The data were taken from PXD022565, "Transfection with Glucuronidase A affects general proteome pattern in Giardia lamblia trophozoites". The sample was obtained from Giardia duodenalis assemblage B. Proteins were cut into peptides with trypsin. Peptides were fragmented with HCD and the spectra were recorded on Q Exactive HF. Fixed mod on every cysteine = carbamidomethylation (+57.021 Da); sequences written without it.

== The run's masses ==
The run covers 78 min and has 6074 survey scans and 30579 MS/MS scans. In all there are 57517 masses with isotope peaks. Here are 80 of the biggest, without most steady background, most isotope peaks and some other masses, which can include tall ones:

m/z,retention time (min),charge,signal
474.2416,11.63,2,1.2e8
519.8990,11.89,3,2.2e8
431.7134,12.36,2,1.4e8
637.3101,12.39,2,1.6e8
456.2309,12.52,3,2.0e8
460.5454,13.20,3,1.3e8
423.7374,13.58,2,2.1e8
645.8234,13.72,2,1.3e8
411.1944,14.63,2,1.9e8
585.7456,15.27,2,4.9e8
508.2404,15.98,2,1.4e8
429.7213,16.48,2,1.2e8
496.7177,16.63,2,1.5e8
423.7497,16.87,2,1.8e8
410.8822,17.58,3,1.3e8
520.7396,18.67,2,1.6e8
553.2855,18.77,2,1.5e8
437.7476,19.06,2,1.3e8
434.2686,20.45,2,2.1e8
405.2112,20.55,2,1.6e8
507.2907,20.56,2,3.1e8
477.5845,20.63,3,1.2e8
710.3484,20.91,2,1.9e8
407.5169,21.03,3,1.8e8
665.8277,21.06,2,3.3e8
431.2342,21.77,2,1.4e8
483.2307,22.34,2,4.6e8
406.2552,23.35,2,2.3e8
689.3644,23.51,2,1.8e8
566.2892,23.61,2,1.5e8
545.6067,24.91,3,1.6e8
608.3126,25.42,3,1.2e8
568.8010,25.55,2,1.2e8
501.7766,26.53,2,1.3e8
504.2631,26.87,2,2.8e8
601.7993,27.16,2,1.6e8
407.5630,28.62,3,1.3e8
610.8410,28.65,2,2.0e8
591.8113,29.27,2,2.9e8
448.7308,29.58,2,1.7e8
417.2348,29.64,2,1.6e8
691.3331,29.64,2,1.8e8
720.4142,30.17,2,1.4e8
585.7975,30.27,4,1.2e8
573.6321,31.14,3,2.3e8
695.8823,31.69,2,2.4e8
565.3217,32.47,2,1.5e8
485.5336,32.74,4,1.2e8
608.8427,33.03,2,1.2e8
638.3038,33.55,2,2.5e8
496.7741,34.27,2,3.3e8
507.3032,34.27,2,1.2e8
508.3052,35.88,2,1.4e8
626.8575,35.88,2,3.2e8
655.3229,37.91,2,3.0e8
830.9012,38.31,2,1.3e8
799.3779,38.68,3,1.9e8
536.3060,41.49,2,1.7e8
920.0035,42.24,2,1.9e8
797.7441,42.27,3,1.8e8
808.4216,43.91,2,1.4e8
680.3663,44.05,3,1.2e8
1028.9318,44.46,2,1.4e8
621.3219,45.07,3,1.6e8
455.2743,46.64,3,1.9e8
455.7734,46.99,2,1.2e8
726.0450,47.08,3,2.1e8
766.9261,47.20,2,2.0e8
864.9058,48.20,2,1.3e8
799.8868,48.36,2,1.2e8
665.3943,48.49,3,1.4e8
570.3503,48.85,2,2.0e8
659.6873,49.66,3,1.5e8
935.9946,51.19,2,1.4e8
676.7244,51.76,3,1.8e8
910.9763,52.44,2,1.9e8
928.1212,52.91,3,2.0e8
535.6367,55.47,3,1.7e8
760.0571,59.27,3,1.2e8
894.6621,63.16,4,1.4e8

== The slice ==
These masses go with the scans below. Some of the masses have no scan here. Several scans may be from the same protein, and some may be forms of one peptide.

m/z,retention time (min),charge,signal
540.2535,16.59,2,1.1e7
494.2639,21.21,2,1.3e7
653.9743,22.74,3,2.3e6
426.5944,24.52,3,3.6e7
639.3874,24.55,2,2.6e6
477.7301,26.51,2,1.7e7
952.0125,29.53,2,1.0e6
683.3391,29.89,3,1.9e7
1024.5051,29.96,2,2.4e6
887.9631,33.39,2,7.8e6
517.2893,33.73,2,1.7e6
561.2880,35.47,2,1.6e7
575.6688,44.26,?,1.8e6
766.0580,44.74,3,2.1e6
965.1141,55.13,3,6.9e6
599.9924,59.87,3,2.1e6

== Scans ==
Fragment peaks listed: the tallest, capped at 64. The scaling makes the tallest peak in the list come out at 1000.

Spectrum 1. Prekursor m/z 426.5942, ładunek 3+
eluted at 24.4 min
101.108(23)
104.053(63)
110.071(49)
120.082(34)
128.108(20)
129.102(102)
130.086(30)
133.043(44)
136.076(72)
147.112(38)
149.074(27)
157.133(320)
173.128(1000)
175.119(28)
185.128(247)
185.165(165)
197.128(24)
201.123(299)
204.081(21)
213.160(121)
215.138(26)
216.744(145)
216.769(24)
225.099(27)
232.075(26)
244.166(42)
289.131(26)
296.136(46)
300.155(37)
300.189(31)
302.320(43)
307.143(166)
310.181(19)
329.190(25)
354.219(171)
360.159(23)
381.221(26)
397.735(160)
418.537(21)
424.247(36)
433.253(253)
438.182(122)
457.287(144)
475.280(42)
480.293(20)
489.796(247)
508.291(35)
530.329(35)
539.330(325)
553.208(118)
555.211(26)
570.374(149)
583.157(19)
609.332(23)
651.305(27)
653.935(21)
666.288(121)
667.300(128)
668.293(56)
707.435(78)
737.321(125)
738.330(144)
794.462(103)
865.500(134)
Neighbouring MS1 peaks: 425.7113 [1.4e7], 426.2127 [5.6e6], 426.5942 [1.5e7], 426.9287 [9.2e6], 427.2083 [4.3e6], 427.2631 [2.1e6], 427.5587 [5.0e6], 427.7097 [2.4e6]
Interpreted peaks:
147.112 y1
244.166 y2
457.287 y4
570.374 y5
707.435 y6
354.219 y6++
794.462 y7
397.735 y7++
865.500 y8
433.253 y8++
489.796 y9++
539.330 y10++
201.123 b2
300.189 b3
129.102 y1-H2O
130.086 y1-NH3
424.247 y8-H2O++
530.329 y10-H2O++
173.128 a2
157.133 internal-LA-CO
185.128 internal-LA
185.165 internal-LV-CO
213.160 internal-LV
225.099 internal-SH
296.136 internal-ASH
101.108 imm K
110.071 imm H
Peptide call: SLVLASHLGRPK [near certain]

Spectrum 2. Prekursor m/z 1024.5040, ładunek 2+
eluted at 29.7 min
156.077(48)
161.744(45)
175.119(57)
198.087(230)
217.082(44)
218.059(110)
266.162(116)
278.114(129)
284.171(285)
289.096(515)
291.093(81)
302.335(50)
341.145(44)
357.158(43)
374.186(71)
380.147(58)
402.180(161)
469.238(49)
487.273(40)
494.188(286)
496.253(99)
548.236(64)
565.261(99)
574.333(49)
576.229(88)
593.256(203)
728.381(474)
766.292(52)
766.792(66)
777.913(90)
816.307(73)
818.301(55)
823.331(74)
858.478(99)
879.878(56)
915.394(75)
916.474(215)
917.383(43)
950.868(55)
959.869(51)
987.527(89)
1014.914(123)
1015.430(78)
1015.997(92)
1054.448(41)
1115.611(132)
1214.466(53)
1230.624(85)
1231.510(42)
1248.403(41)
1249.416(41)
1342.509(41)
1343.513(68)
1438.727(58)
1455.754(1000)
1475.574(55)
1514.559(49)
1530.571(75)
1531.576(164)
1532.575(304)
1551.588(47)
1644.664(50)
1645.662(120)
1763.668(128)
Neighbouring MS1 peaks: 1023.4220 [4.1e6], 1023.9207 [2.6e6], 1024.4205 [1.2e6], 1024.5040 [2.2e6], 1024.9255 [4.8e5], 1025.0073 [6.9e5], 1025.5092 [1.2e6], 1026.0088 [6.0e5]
Interpreted peaks:
175.119 y1
574.333 y5
858.478 y8
987.527 y9
1115.611 y10
1230.624 y11
1455.754 y13
728.381 y13++
777.913 y14++
916.474 y16++
217.082 b2
380.147 b3
494.188 b4
593.256 b5
1438.727 y13-NH3
576.229 b5-NH3
915.394 b8-H2O
565.261 a5
1015.997 precursor-NH3++
278.114 internal-YN
341.145 internal-PQD
469.238 internal-PQDK
Peptide call: TDYNVPQDKEGNITNLAR [near certain]

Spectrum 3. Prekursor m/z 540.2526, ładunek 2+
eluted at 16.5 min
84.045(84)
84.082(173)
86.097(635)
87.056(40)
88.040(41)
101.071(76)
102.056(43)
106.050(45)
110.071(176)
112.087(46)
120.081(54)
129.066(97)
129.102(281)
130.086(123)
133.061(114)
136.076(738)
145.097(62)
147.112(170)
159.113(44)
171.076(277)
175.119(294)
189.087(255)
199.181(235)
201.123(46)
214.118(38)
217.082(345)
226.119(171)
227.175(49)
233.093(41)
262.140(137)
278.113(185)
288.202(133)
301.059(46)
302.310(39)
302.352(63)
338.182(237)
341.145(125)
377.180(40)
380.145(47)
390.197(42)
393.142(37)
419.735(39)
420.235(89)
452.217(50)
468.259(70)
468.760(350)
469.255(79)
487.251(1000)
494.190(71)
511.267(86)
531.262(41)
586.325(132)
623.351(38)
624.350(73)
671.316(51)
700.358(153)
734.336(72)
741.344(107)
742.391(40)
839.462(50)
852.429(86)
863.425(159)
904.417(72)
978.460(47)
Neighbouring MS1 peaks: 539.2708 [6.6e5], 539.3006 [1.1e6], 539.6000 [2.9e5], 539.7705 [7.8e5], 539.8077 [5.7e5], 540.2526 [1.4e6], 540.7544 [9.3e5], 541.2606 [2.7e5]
Relative to scan 2, the neutral mass is about 968.50 Da lighter. Recurring here: that scan's b2, b3 and b4. Shifted by that mass: scan 2's y10 to 147.112 (y1 here), y13 to 487.251 (y4 here).
Interpreted peaks:
147.112 y1
262.140 y2
390.197 y3
487.251 y4
586.325 y5
700.358 y6
863.425 y7
978.460 y8
217.082 b2
380.145 b3
494.190 b4
129.102 y1-H2O
130.086 y1-NH3
189.087 a2
341.145 internal-PQD
377.180 internal-YNV
393.142 internal-DYN
84.045 imm Q-NH3
84.082 imm K-NH3
87.056 imm N
88.040 imm D
101.071 imm Q
136.076 imm Y
Peptide call: TDYNVPQDK [near certain]

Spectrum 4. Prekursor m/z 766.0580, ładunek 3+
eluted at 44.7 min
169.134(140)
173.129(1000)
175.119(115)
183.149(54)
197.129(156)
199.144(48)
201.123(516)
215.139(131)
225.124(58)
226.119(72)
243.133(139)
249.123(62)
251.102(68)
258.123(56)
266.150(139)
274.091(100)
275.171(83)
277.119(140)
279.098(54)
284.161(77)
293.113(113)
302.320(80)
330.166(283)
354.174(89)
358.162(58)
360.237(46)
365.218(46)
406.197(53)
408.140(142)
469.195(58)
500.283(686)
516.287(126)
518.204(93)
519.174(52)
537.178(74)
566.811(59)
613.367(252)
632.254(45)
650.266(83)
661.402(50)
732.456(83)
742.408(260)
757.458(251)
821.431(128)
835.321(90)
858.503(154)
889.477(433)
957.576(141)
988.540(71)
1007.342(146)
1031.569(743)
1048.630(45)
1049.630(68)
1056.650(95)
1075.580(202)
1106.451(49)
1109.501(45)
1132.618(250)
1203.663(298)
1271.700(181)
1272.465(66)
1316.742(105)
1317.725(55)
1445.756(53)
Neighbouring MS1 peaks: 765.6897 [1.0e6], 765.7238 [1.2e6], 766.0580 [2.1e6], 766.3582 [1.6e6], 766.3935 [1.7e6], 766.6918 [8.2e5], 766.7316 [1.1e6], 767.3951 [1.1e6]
Interpreted peaks:
175.119 y1
360.237 y3
661.402 y6
821.431 y7
1031.569 y9
516.287 y9++
1132.618 y10
566.811 y10++
1203.663 y11
1316.742 y12
201.123 b2
330.166 b3
173.129 a2
358.162 internal-LED
406.197 internal-YEI
408.140 internal-EDY
Peptide call: SLELEDYEIATPLCTTVGKR with an M+1 precursor [near certain]

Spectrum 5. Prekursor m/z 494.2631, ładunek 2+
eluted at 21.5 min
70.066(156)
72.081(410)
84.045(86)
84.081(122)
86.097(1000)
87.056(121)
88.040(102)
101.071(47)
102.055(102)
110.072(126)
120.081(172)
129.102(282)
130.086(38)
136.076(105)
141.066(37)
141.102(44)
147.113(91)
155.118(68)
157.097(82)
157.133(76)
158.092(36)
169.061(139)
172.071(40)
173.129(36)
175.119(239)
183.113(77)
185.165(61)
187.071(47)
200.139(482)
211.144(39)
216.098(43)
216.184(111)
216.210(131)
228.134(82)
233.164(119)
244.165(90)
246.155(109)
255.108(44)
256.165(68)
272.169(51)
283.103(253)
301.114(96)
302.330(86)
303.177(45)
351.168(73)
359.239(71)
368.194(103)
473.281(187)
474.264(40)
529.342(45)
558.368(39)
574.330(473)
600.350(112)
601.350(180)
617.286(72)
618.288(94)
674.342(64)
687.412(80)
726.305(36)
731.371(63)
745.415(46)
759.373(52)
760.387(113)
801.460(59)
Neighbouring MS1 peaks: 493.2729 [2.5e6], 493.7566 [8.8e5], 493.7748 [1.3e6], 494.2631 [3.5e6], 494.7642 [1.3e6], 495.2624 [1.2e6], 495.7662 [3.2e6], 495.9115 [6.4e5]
Interpreted peaks:
175.119 y1
246.155 y2
359.239 y3
473.281 y4
574.330 y5
687.412 y6
801.460 y7
187.071 b2
301.114 b3
158.092 y1-NH3
169.061 b2-H2O
283.103 b3-H2O
102.055 a1
84.045 imm E-H2O
86.097 imm L/I
87.056 imm N
Peptide call: EGNITNLAR [near certain]

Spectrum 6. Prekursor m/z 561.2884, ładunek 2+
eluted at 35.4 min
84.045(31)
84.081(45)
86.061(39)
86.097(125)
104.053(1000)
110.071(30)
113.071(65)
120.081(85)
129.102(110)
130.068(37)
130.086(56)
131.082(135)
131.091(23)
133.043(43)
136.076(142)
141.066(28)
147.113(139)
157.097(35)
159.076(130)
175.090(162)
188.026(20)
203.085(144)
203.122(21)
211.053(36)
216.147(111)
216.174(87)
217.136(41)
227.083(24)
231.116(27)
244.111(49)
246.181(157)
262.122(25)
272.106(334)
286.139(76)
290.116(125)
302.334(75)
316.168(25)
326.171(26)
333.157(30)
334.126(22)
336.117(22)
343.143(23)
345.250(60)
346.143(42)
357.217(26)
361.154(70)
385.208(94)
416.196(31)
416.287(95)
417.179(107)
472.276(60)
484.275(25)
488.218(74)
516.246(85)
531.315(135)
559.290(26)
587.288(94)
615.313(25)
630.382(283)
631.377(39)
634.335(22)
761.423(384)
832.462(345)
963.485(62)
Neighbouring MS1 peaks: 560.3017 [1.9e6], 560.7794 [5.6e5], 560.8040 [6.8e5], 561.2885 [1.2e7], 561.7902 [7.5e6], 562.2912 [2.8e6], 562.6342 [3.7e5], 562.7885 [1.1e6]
Interpreted peaks:
147.113 y1
246.181 y2
345.250 y3
416.287 y4
531.315 y5
630.382 y6
761.423 y7
832.462 y8
159.076 b2
290.116 b3
361.154 b4
129.102 y1-H2O
130.086 y1-NH3
141.066 b2-H2O
272.106 b3-H2O
343.143 b4-H2O
131.082 a2
262.122 a3
333.157 a4
175.090 internal-MA-CO
203.085 internal-MA
203.122 internal-MV-CO
231.116 internal-MV
286.139 internal-VDA
334.126 internal-MAM
346.143 internal-MVD
385.208 internal-VDAV
417.179 internal-AMVD
84.081 imm K-NH3
104.053 imm M
Peptide call: GTMAMVDAVVK [near certain]

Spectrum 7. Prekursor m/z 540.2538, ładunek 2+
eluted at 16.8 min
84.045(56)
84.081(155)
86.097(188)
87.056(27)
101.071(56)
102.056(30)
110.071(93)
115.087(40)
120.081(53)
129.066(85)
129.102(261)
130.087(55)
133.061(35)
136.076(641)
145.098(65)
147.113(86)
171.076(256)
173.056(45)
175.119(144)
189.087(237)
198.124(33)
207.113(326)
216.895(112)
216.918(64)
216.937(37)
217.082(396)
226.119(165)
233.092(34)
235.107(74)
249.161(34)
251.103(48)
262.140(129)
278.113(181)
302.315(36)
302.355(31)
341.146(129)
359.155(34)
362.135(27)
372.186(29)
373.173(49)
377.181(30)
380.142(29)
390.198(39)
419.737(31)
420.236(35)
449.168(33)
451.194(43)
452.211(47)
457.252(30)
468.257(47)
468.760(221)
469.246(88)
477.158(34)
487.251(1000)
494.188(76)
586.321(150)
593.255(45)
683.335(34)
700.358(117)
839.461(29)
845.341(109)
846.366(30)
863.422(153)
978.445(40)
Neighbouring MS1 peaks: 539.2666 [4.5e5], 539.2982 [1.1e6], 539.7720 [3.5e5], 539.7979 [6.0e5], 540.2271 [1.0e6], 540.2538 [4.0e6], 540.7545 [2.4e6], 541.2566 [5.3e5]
Same precursor as scan 3 and at about the same time. Shared peaks include that scan's y1, y2, y3, y4, y5, y6, y7 and y8.
Interpreted peaks:
147.113 y1
262.140 y2
390.198 y3
487.251 y4
586.321 y5
700.358 y6
863.422 y7
978.445 y8
217.082 b2
380.142 b3
494.188 b4
593.255 b5
129.102 y1-H2O
130.087 y1-NH3
372.186 y3-H2O
373.173 y3-NH3
469.246 y4-H2O
683.335 y6-NH3
362.135 b3-H2O
477.158 b4-NH3
189.087 a2
198.124 internal-PQ-CO
226.119 internal-PQ
278.113 internal-YN
341.146 internal-PQD
377.181 internal-YNV
84.045 imm Q-NH3
84.081 imm K-NH3
87.056 imm N
101.071 imm Q
136.076 imm Y
Peptide call: TDYNVPQDK [near certain]

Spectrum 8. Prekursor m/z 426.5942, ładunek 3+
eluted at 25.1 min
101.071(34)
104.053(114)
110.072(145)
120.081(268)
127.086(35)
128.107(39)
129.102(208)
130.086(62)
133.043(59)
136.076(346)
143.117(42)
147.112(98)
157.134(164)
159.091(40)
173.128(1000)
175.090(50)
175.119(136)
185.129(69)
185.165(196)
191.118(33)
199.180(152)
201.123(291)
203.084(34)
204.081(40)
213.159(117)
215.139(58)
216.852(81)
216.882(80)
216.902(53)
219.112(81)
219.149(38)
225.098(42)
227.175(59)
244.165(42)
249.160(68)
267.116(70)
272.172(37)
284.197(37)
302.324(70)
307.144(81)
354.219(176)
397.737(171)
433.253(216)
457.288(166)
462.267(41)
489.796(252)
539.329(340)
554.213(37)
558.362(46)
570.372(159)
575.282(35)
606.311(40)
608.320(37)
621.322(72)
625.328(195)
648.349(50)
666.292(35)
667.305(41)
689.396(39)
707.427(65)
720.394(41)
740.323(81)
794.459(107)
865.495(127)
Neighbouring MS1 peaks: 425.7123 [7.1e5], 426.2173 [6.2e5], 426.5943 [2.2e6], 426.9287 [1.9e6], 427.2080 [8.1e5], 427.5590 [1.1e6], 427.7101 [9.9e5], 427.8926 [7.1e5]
The same precursor as scan 1. The peaks in common include scan 1's y6, y6++, y7, y7++, y8, y8++, y9++ and y10++.
Interpreted peaks:
147.112 y1
244.165 y2
457.288 y4
570.372 y5
707.427 y6
354.219 y6++
794.459 y7
397.737 y7++
865.495 y8
433.253 y8++
489.796 y9++
539.329 y10++
201.123 b2
129.102 y1-H2O
130.086 y1-NH3
173.128 a2
157.134 internal-LA-CO
185.129 internal-LA
185.165 internal-LV-CO
213.159 internal-LV
225.098 internal-SH
284.197 internal-VLA
110.072 imm H
Peptide call: SLVLASHLGRPK [near certain]

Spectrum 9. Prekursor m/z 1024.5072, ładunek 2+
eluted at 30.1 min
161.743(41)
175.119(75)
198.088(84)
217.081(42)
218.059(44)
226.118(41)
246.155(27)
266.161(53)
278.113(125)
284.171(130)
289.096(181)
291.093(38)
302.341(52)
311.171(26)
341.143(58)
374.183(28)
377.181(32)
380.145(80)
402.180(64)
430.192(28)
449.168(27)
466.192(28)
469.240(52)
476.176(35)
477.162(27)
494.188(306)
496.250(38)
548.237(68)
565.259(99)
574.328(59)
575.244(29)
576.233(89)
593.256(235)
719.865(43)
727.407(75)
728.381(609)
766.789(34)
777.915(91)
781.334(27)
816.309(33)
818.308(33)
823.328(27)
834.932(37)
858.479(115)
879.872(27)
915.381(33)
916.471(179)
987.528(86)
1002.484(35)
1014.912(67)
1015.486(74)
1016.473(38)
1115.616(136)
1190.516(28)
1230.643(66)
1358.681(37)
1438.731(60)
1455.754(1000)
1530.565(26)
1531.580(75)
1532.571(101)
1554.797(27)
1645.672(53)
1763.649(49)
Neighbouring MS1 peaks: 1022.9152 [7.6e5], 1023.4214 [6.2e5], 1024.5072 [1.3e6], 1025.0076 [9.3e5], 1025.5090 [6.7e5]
Same precursor as scan 2 and at about the same time. The peaks in common include scan 2's y8, y9, y10, y11, y13, y13++, y14++ and y16++.
Interpreted peaks:
175.119 y1
246.155 y2
574.328 y5
858.479 y8
987.528 y9
1115.616 y10
1230.643 y11
1455.754 y13
728.381 y13++
777.915 y14++
834.932 y15++
916.471 y16++
217.081 b2
380.145 b3
494.188 b4
593.256 b5
1438.731 y13-NH3
719.865 y13-NH3++
476.176 b4-H2O
477.162 b4-NH3
575.244 b5-H2O
576.233 b5-NH3
915.381 b8-H2O
466.192 a4
565.259 a5
226.118 internal-PQ
278.113 internal-YN
311.171 internal-NVP
341.143 internal-PQD
377.181 internal-YNV
430.192 internal-DKEG
469.240 internal-PQDK
Peptide call: TDYNVPQDKEGNITNLAR [near certain]

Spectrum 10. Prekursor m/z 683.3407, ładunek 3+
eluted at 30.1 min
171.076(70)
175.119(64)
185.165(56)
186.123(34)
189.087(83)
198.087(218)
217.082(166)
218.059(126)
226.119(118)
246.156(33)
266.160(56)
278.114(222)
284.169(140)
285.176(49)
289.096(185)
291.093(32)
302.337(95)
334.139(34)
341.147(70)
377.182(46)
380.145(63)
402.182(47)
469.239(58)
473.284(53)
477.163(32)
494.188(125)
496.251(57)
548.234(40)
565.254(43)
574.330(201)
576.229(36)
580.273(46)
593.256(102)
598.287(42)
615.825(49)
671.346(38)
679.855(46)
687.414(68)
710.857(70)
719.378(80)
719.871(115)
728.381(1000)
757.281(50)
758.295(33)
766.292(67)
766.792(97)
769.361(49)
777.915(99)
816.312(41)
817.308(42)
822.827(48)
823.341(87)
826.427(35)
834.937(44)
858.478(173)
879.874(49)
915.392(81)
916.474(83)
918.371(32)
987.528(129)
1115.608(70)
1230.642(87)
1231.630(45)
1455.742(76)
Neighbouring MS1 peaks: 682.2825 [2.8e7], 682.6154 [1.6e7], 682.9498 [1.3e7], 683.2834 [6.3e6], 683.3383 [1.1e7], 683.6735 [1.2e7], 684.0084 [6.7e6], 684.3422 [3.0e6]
The same neutral mass as scan 9, in a different charge state and at about the same time. Recurring here: scan 9's y9, y10, y11, y13, y13++, y14++, y15++ and y16++.
Interpreted peaks:
175.119 y1
246.156 y2
473.284 y4
574.330 y5
687.414 y6
858.478 y8
987.528 y9
1115.608 y10
1230.642 y11
615.825 y11++
679.855 y12++
1455.742 y13
728.381 y13++
777.915 y14++
834.937 y15++
916.474 y16++
217.082 b2
380.145 b3
494.188 b4
593.256 b5
671.346 y12-NH3++
719.378 y13-H2O++
719.871 y13-NH3++
826.427 y15-NH3++
477.163 b4-NH3
576.229 b5-NH3
915.392 b8-H2O
189.087 a2
226.119 internal-PQ
278.114 internal-YN
341.147 internal-PQD
377.182 internal-YNV
469.239 internal-PQDK
598.287 internal-PQDKE
Peptide call: TDYNVPQDKEGNITNLAR [near certain]
Another precursor seems to contribute: GCALLGMECHVCCPDHK (3+), giving b2 218.059, y2 284.169, b3 289.096, b4 402.182, y4 496.251, y6 816.312

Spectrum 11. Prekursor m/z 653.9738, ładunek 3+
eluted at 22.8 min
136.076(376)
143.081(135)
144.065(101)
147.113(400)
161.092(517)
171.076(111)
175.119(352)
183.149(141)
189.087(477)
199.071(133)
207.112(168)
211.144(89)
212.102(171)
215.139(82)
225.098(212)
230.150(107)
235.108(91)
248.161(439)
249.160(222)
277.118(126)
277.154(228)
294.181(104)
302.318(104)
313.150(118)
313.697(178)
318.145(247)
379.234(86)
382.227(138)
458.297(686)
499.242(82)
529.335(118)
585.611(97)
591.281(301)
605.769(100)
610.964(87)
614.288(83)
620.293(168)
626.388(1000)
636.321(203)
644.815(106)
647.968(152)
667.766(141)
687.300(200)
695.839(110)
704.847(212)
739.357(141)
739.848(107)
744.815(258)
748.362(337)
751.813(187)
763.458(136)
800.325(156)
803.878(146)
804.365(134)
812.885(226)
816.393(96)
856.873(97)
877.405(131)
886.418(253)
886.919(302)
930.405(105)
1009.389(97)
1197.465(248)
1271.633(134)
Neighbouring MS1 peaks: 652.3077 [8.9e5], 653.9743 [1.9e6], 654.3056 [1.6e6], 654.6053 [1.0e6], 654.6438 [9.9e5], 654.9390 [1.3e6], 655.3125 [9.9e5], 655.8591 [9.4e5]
Interpreted peaks:
147.113 y1
248.161 y2
458.297 y4
529.335 y5
626.388 y6
313.697 y6++
382.227 y7++
1271.633 y11
636.321 y11++
704.847 y12++
748.362 y13++
812.885 y14++
886.418 y15++
591.281 y15+++
620.293 y16+++
189.087 b2
1197.465 b10
667.766 b11++
751.813 b13++
230.150 y2-H2O
695.839 y12-H2O++
739.357 y13-H2O++
739.848 y13-NH3++
803.878 y14-H2O++
804.365 y14-NH3++
877.405 y15-H2O++
171.076 b2-H2O
318.145 b3-H2O
161.092 a2
647.968 precursor-H2O+++
183.149 internal-PI-CO
207.112 internal-SF-CO
211.144 internal-PI
215.139 internal-IT
225.098 internal-SH
235.108 internal-SF
277.118 internal-FE
379.234 internal-PAPI
136.076 imm Y
886.919 y15++ isotope
Peptide call: TSFESHTEYDHPAPITK [near certain]

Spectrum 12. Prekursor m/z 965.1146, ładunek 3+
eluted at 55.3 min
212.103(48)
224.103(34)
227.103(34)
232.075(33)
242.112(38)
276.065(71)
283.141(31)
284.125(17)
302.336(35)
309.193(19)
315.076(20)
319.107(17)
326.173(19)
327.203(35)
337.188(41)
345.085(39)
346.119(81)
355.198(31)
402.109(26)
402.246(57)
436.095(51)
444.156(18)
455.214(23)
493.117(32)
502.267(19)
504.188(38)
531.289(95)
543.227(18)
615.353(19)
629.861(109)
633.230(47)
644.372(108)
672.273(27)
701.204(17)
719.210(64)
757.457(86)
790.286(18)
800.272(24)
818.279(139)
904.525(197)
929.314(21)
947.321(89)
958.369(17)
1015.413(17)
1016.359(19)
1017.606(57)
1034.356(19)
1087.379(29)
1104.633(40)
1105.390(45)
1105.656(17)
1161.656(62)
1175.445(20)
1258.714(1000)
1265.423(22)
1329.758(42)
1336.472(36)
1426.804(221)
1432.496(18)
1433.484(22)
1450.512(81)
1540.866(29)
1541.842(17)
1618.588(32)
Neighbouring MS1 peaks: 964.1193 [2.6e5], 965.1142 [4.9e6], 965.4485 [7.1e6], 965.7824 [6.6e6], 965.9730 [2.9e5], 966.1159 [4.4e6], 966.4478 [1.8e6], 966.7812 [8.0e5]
Interpreted peaks:
402.246 y3
531.289 y4
644.372 y5
757.457 y6
904.525 y7
1017.606 y8
1104.633 y9
1161.656 y10
1258.714 y11
629.861 y11++
276.065 b2
436.095 b3
493.117 b4
719.210 b6
818.279 b7
947.321 b8
701.204 b6-H2O
800.272 b7-H2O
929.314 b8-H2O
790.286 a7
212.103 internal-NP
224.103 internal-PGS-H2O
227.103 internal-PE
232.075 internal-AC
242.112 internal-PGS
283.141 internal-ANP
284.125 internal-GPE
326.173 internal-PEV
346.119 internal-CAN
355.198 internal-PGSI
444.156 internal-CGPE
455.214 internal-PEVE
502.267 internal-PGSIF
615.353 internal-PGSIFL
Peptide call: DCCGPEVEAACANPTPGSIFLLENLR with an M+3 precursor [near certain]

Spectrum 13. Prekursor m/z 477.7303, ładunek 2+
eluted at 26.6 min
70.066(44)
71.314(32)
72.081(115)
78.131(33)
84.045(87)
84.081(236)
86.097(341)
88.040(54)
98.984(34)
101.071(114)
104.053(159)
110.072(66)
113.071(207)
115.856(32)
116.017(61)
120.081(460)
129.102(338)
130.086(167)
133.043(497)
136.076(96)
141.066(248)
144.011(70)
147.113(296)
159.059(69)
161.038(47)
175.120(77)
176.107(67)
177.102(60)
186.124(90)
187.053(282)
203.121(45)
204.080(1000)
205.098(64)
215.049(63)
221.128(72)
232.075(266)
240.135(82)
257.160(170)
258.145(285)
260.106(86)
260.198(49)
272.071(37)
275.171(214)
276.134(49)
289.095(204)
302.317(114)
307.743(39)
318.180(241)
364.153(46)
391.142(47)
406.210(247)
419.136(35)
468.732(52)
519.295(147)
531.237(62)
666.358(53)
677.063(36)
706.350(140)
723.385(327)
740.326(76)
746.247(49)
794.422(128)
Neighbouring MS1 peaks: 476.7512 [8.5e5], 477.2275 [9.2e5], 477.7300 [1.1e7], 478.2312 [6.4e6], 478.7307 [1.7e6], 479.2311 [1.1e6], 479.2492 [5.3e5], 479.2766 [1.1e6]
Interpreted peaks:
147.113 y1
275.171 y2
406.210 y3
519.295 y4
666.358 y5
723.385 y6
794.422 y7
232.075 b2
289.095 b3
129.102 y1-H2O
130.086 y1-NH3
257.160 y2-H2O
258.145 y2-NH3
706.350 y6-NH3
531.237 b5-H2O
133.043 a1
204.080 a2
468.732 precursor-H2O++
177.102 internal-GF-CO
205.098 internal-GF
260.106 internal-MQ
276.134 internal-AGF
318.180 internal-GFL
84.045 imm Q-NH3
84.081 imm K-NH3
86.097 imm L/I
101.071 imm Q
104.053 imm M
120.081 imm F
Peptide call: CAGFLMQK [near certain]

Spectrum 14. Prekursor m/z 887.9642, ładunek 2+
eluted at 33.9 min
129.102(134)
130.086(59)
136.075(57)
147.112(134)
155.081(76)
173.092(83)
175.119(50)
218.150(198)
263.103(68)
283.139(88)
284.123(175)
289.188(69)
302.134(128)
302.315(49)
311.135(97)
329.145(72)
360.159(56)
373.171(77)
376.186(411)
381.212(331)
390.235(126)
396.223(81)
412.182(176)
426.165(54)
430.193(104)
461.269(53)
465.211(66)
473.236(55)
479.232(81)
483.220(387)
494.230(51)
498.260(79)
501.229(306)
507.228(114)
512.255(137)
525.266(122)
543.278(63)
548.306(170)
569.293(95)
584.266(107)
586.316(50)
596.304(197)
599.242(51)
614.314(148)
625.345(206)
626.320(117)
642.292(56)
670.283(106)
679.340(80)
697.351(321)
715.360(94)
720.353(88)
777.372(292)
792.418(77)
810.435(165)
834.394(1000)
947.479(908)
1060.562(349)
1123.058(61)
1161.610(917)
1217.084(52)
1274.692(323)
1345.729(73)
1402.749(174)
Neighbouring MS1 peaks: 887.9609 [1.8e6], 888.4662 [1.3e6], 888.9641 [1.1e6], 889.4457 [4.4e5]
Interpreted peaks:
147.112 y1
218.150 y2
289.188 y3
390.235 y4
461.269 y5
548.306 y6
720.353 y8
777.372 y9
834.394 y10
947.479 y11
1060.562 y12
1161.610 y13
1274.692 y14
1345.729 y15
1402.749 y16
173.092 b2
302.134 b3
373.171 b4
430.193 b5
501.229 b6
614.314 b7
715.360 b8
129.102 y1-H2O
130.086 y1-NH3
155.081 b2-H2O
284.123 b3-H2O
412.182 b5-H2O
483.220 b6-H2O
596.304 b7-H2O
697.351 b8-H2O
810.435 b9-H2O
473.236 a6
586.316 a7
329.145 internal-EAGA
Peptide call: ATEAGAITIIGGGDSATAAK [near certain]

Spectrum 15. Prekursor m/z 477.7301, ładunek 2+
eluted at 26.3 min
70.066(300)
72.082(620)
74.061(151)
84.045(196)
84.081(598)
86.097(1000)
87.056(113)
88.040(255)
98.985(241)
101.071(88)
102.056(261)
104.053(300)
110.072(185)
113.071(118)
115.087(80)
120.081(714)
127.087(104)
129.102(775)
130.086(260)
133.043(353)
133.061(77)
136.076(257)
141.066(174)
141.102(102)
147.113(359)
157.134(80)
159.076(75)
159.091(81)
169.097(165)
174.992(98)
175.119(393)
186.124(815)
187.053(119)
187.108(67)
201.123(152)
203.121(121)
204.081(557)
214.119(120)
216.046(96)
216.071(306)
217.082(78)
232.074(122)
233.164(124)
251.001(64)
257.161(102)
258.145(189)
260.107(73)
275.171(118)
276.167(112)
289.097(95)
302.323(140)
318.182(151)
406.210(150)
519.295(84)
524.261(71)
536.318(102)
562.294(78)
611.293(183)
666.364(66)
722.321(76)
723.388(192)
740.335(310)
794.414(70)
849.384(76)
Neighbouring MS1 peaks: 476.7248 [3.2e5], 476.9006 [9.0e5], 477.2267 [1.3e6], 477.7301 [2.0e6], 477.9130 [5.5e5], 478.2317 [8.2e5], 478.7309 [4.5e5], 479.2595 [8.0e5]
The same precursor as scan 13 and at about the same time. The peaks in common include that scan's b3, y1, y2, y3, y4, y5, y6 and y7.
Interpreted peaks:
147.113 y1
275.171 y2
406.210 y3
519.295 y4
666.364 y5
723.388 y6
794.414 y7
232.074 b2
289.097 b3
129.102 y1-H2O
130.086 y1-NH3
257.161 y2-H2O
258.145 y2-NH3
133.043 a1
204.081 a2
318.182 internal-GFL
84.045 imm Q-NH3
84.081 imm K-NH3
86.097 imm L/I
101.071 imm Q
104.053 imm M
120.081 imm F
Peptide call: CAGFLMQK [near certain]

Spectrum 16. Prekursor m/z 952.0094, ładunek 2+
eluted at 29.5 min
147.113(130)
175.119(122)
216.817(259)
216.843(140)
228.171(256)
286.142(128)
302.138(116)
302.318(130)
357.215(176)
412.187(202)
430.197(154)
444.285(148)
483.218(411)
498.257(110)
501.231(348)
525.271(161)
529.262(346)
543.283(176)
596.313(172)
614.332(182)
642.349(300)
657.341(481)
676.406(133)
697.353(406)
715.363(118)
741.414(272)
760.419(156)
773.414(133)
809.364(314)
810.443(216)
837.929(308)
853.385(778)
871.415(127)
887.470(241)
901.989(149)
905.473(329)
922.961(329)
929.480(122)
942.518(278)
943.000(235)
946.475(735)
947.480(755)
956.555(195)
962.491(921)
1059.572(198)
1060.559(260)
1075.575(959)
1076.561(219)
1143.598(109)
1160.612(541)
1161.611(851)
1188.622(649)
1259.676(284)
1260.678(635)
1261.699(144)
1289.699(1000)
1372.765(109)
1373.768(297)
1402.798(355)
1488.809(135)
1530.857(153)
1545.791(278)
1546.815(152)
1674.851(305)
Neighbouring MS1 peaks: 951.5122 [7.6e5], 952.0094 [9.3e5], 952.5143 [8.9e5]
Against scan 14, this peptide measures about 128.09 Da heavier. The peaks in common include that scan's b3, b5, b6, b8 and y1. Shifted by that mass: that scan's y6 to 676.406 (y7 here), y9 to 905.473 (y10 here), y10 to 962.491 (y11 here), y11 to 1075.575 (y12 here), y13 to 1289.699 (y14 here).
Interpreted peaks:
147.113 y1
676.406 y7
905.473 y10
962.491 y11
1075.575 y12
1289.699 y14
1402.798 y15
1530.857 y17
302.138 b3
430.197 b5
501.231 b6
715.363 b8
773.414 y8-H2O
887.470 y10-H2O
412.187 b5-H2O
483.218 b6-H2O
596.313 b7-H2O
697.353 b8-H2O
810.443 b9-H2O
943.000 precursor-H2O++
Peptide call: ATEAGAITIIGGGDSATAAKK [near certain]

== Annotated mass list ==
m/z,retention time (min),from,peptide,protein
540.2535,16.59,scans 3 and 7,TDYNVPQDK,Phosphoglycerate kinase (A0A132NYP6)
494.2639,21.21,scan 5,EGNITNLAR,Phosphoglycerate kinase (A0A132NYP6)
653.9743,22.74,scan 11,TSFESHTEYDHPAPITK,-
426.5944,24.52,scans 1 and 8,SLVLASHLGRPK,Phosphoglycerate kinase (A0A132NYP6)
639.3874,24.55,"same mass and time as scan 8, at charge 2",SLVLASHLGRPK,Phosphoglycerate kinase (A0A132NYP6)
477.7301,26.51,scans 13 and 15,CAGFLMQK,Phosphoglycerate kinase (A0A132NYP6)
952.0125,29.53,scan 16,ATEAGAITIIGGGDSATAAKK,Phosphoglycerate kinase (A0A132NYP6)
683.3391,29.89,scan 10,TDYNVPQDKEGNITNLAR,Phosphoglycerate kinase (A0A132NYP6)
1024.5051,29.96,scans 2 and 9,TDYNVPQDKEGNITNLAR,Phosphoglycerate kinase (A0A132NYP6)
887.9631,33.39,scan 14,ATEAGAITIIGGGDSATAAK,Phosphoglycerate kinase (A0A132NYP6)
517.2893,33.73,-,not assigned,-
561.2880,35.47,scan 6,GTMAMVDAVVK,Phosphoglycerate kinase (A0A132NYP6)
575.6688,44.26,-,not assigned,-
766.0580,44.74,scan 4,SLELEDYEIATPLCTTVGKR with an M+1 precursor,-
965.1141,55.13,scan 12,DCCGPEVEAACANPTPGSIFLLENLR with an M+3 precursor,Phosphoglycerate kinase (A0A132NYP6)
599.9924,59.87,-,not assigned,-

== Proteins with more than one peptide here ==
- Scans 1, 2, 3, 5, 6, 7, 8, 9, 10, 12, 13, 14, 15 and 16: 9 peptides of Phosphoglycerate kinase (QR46_0733, A0A132NYP6). These scans cover residues 22-39, 57-68, 98-123, 176-183 and 342-373 of its 409 residues.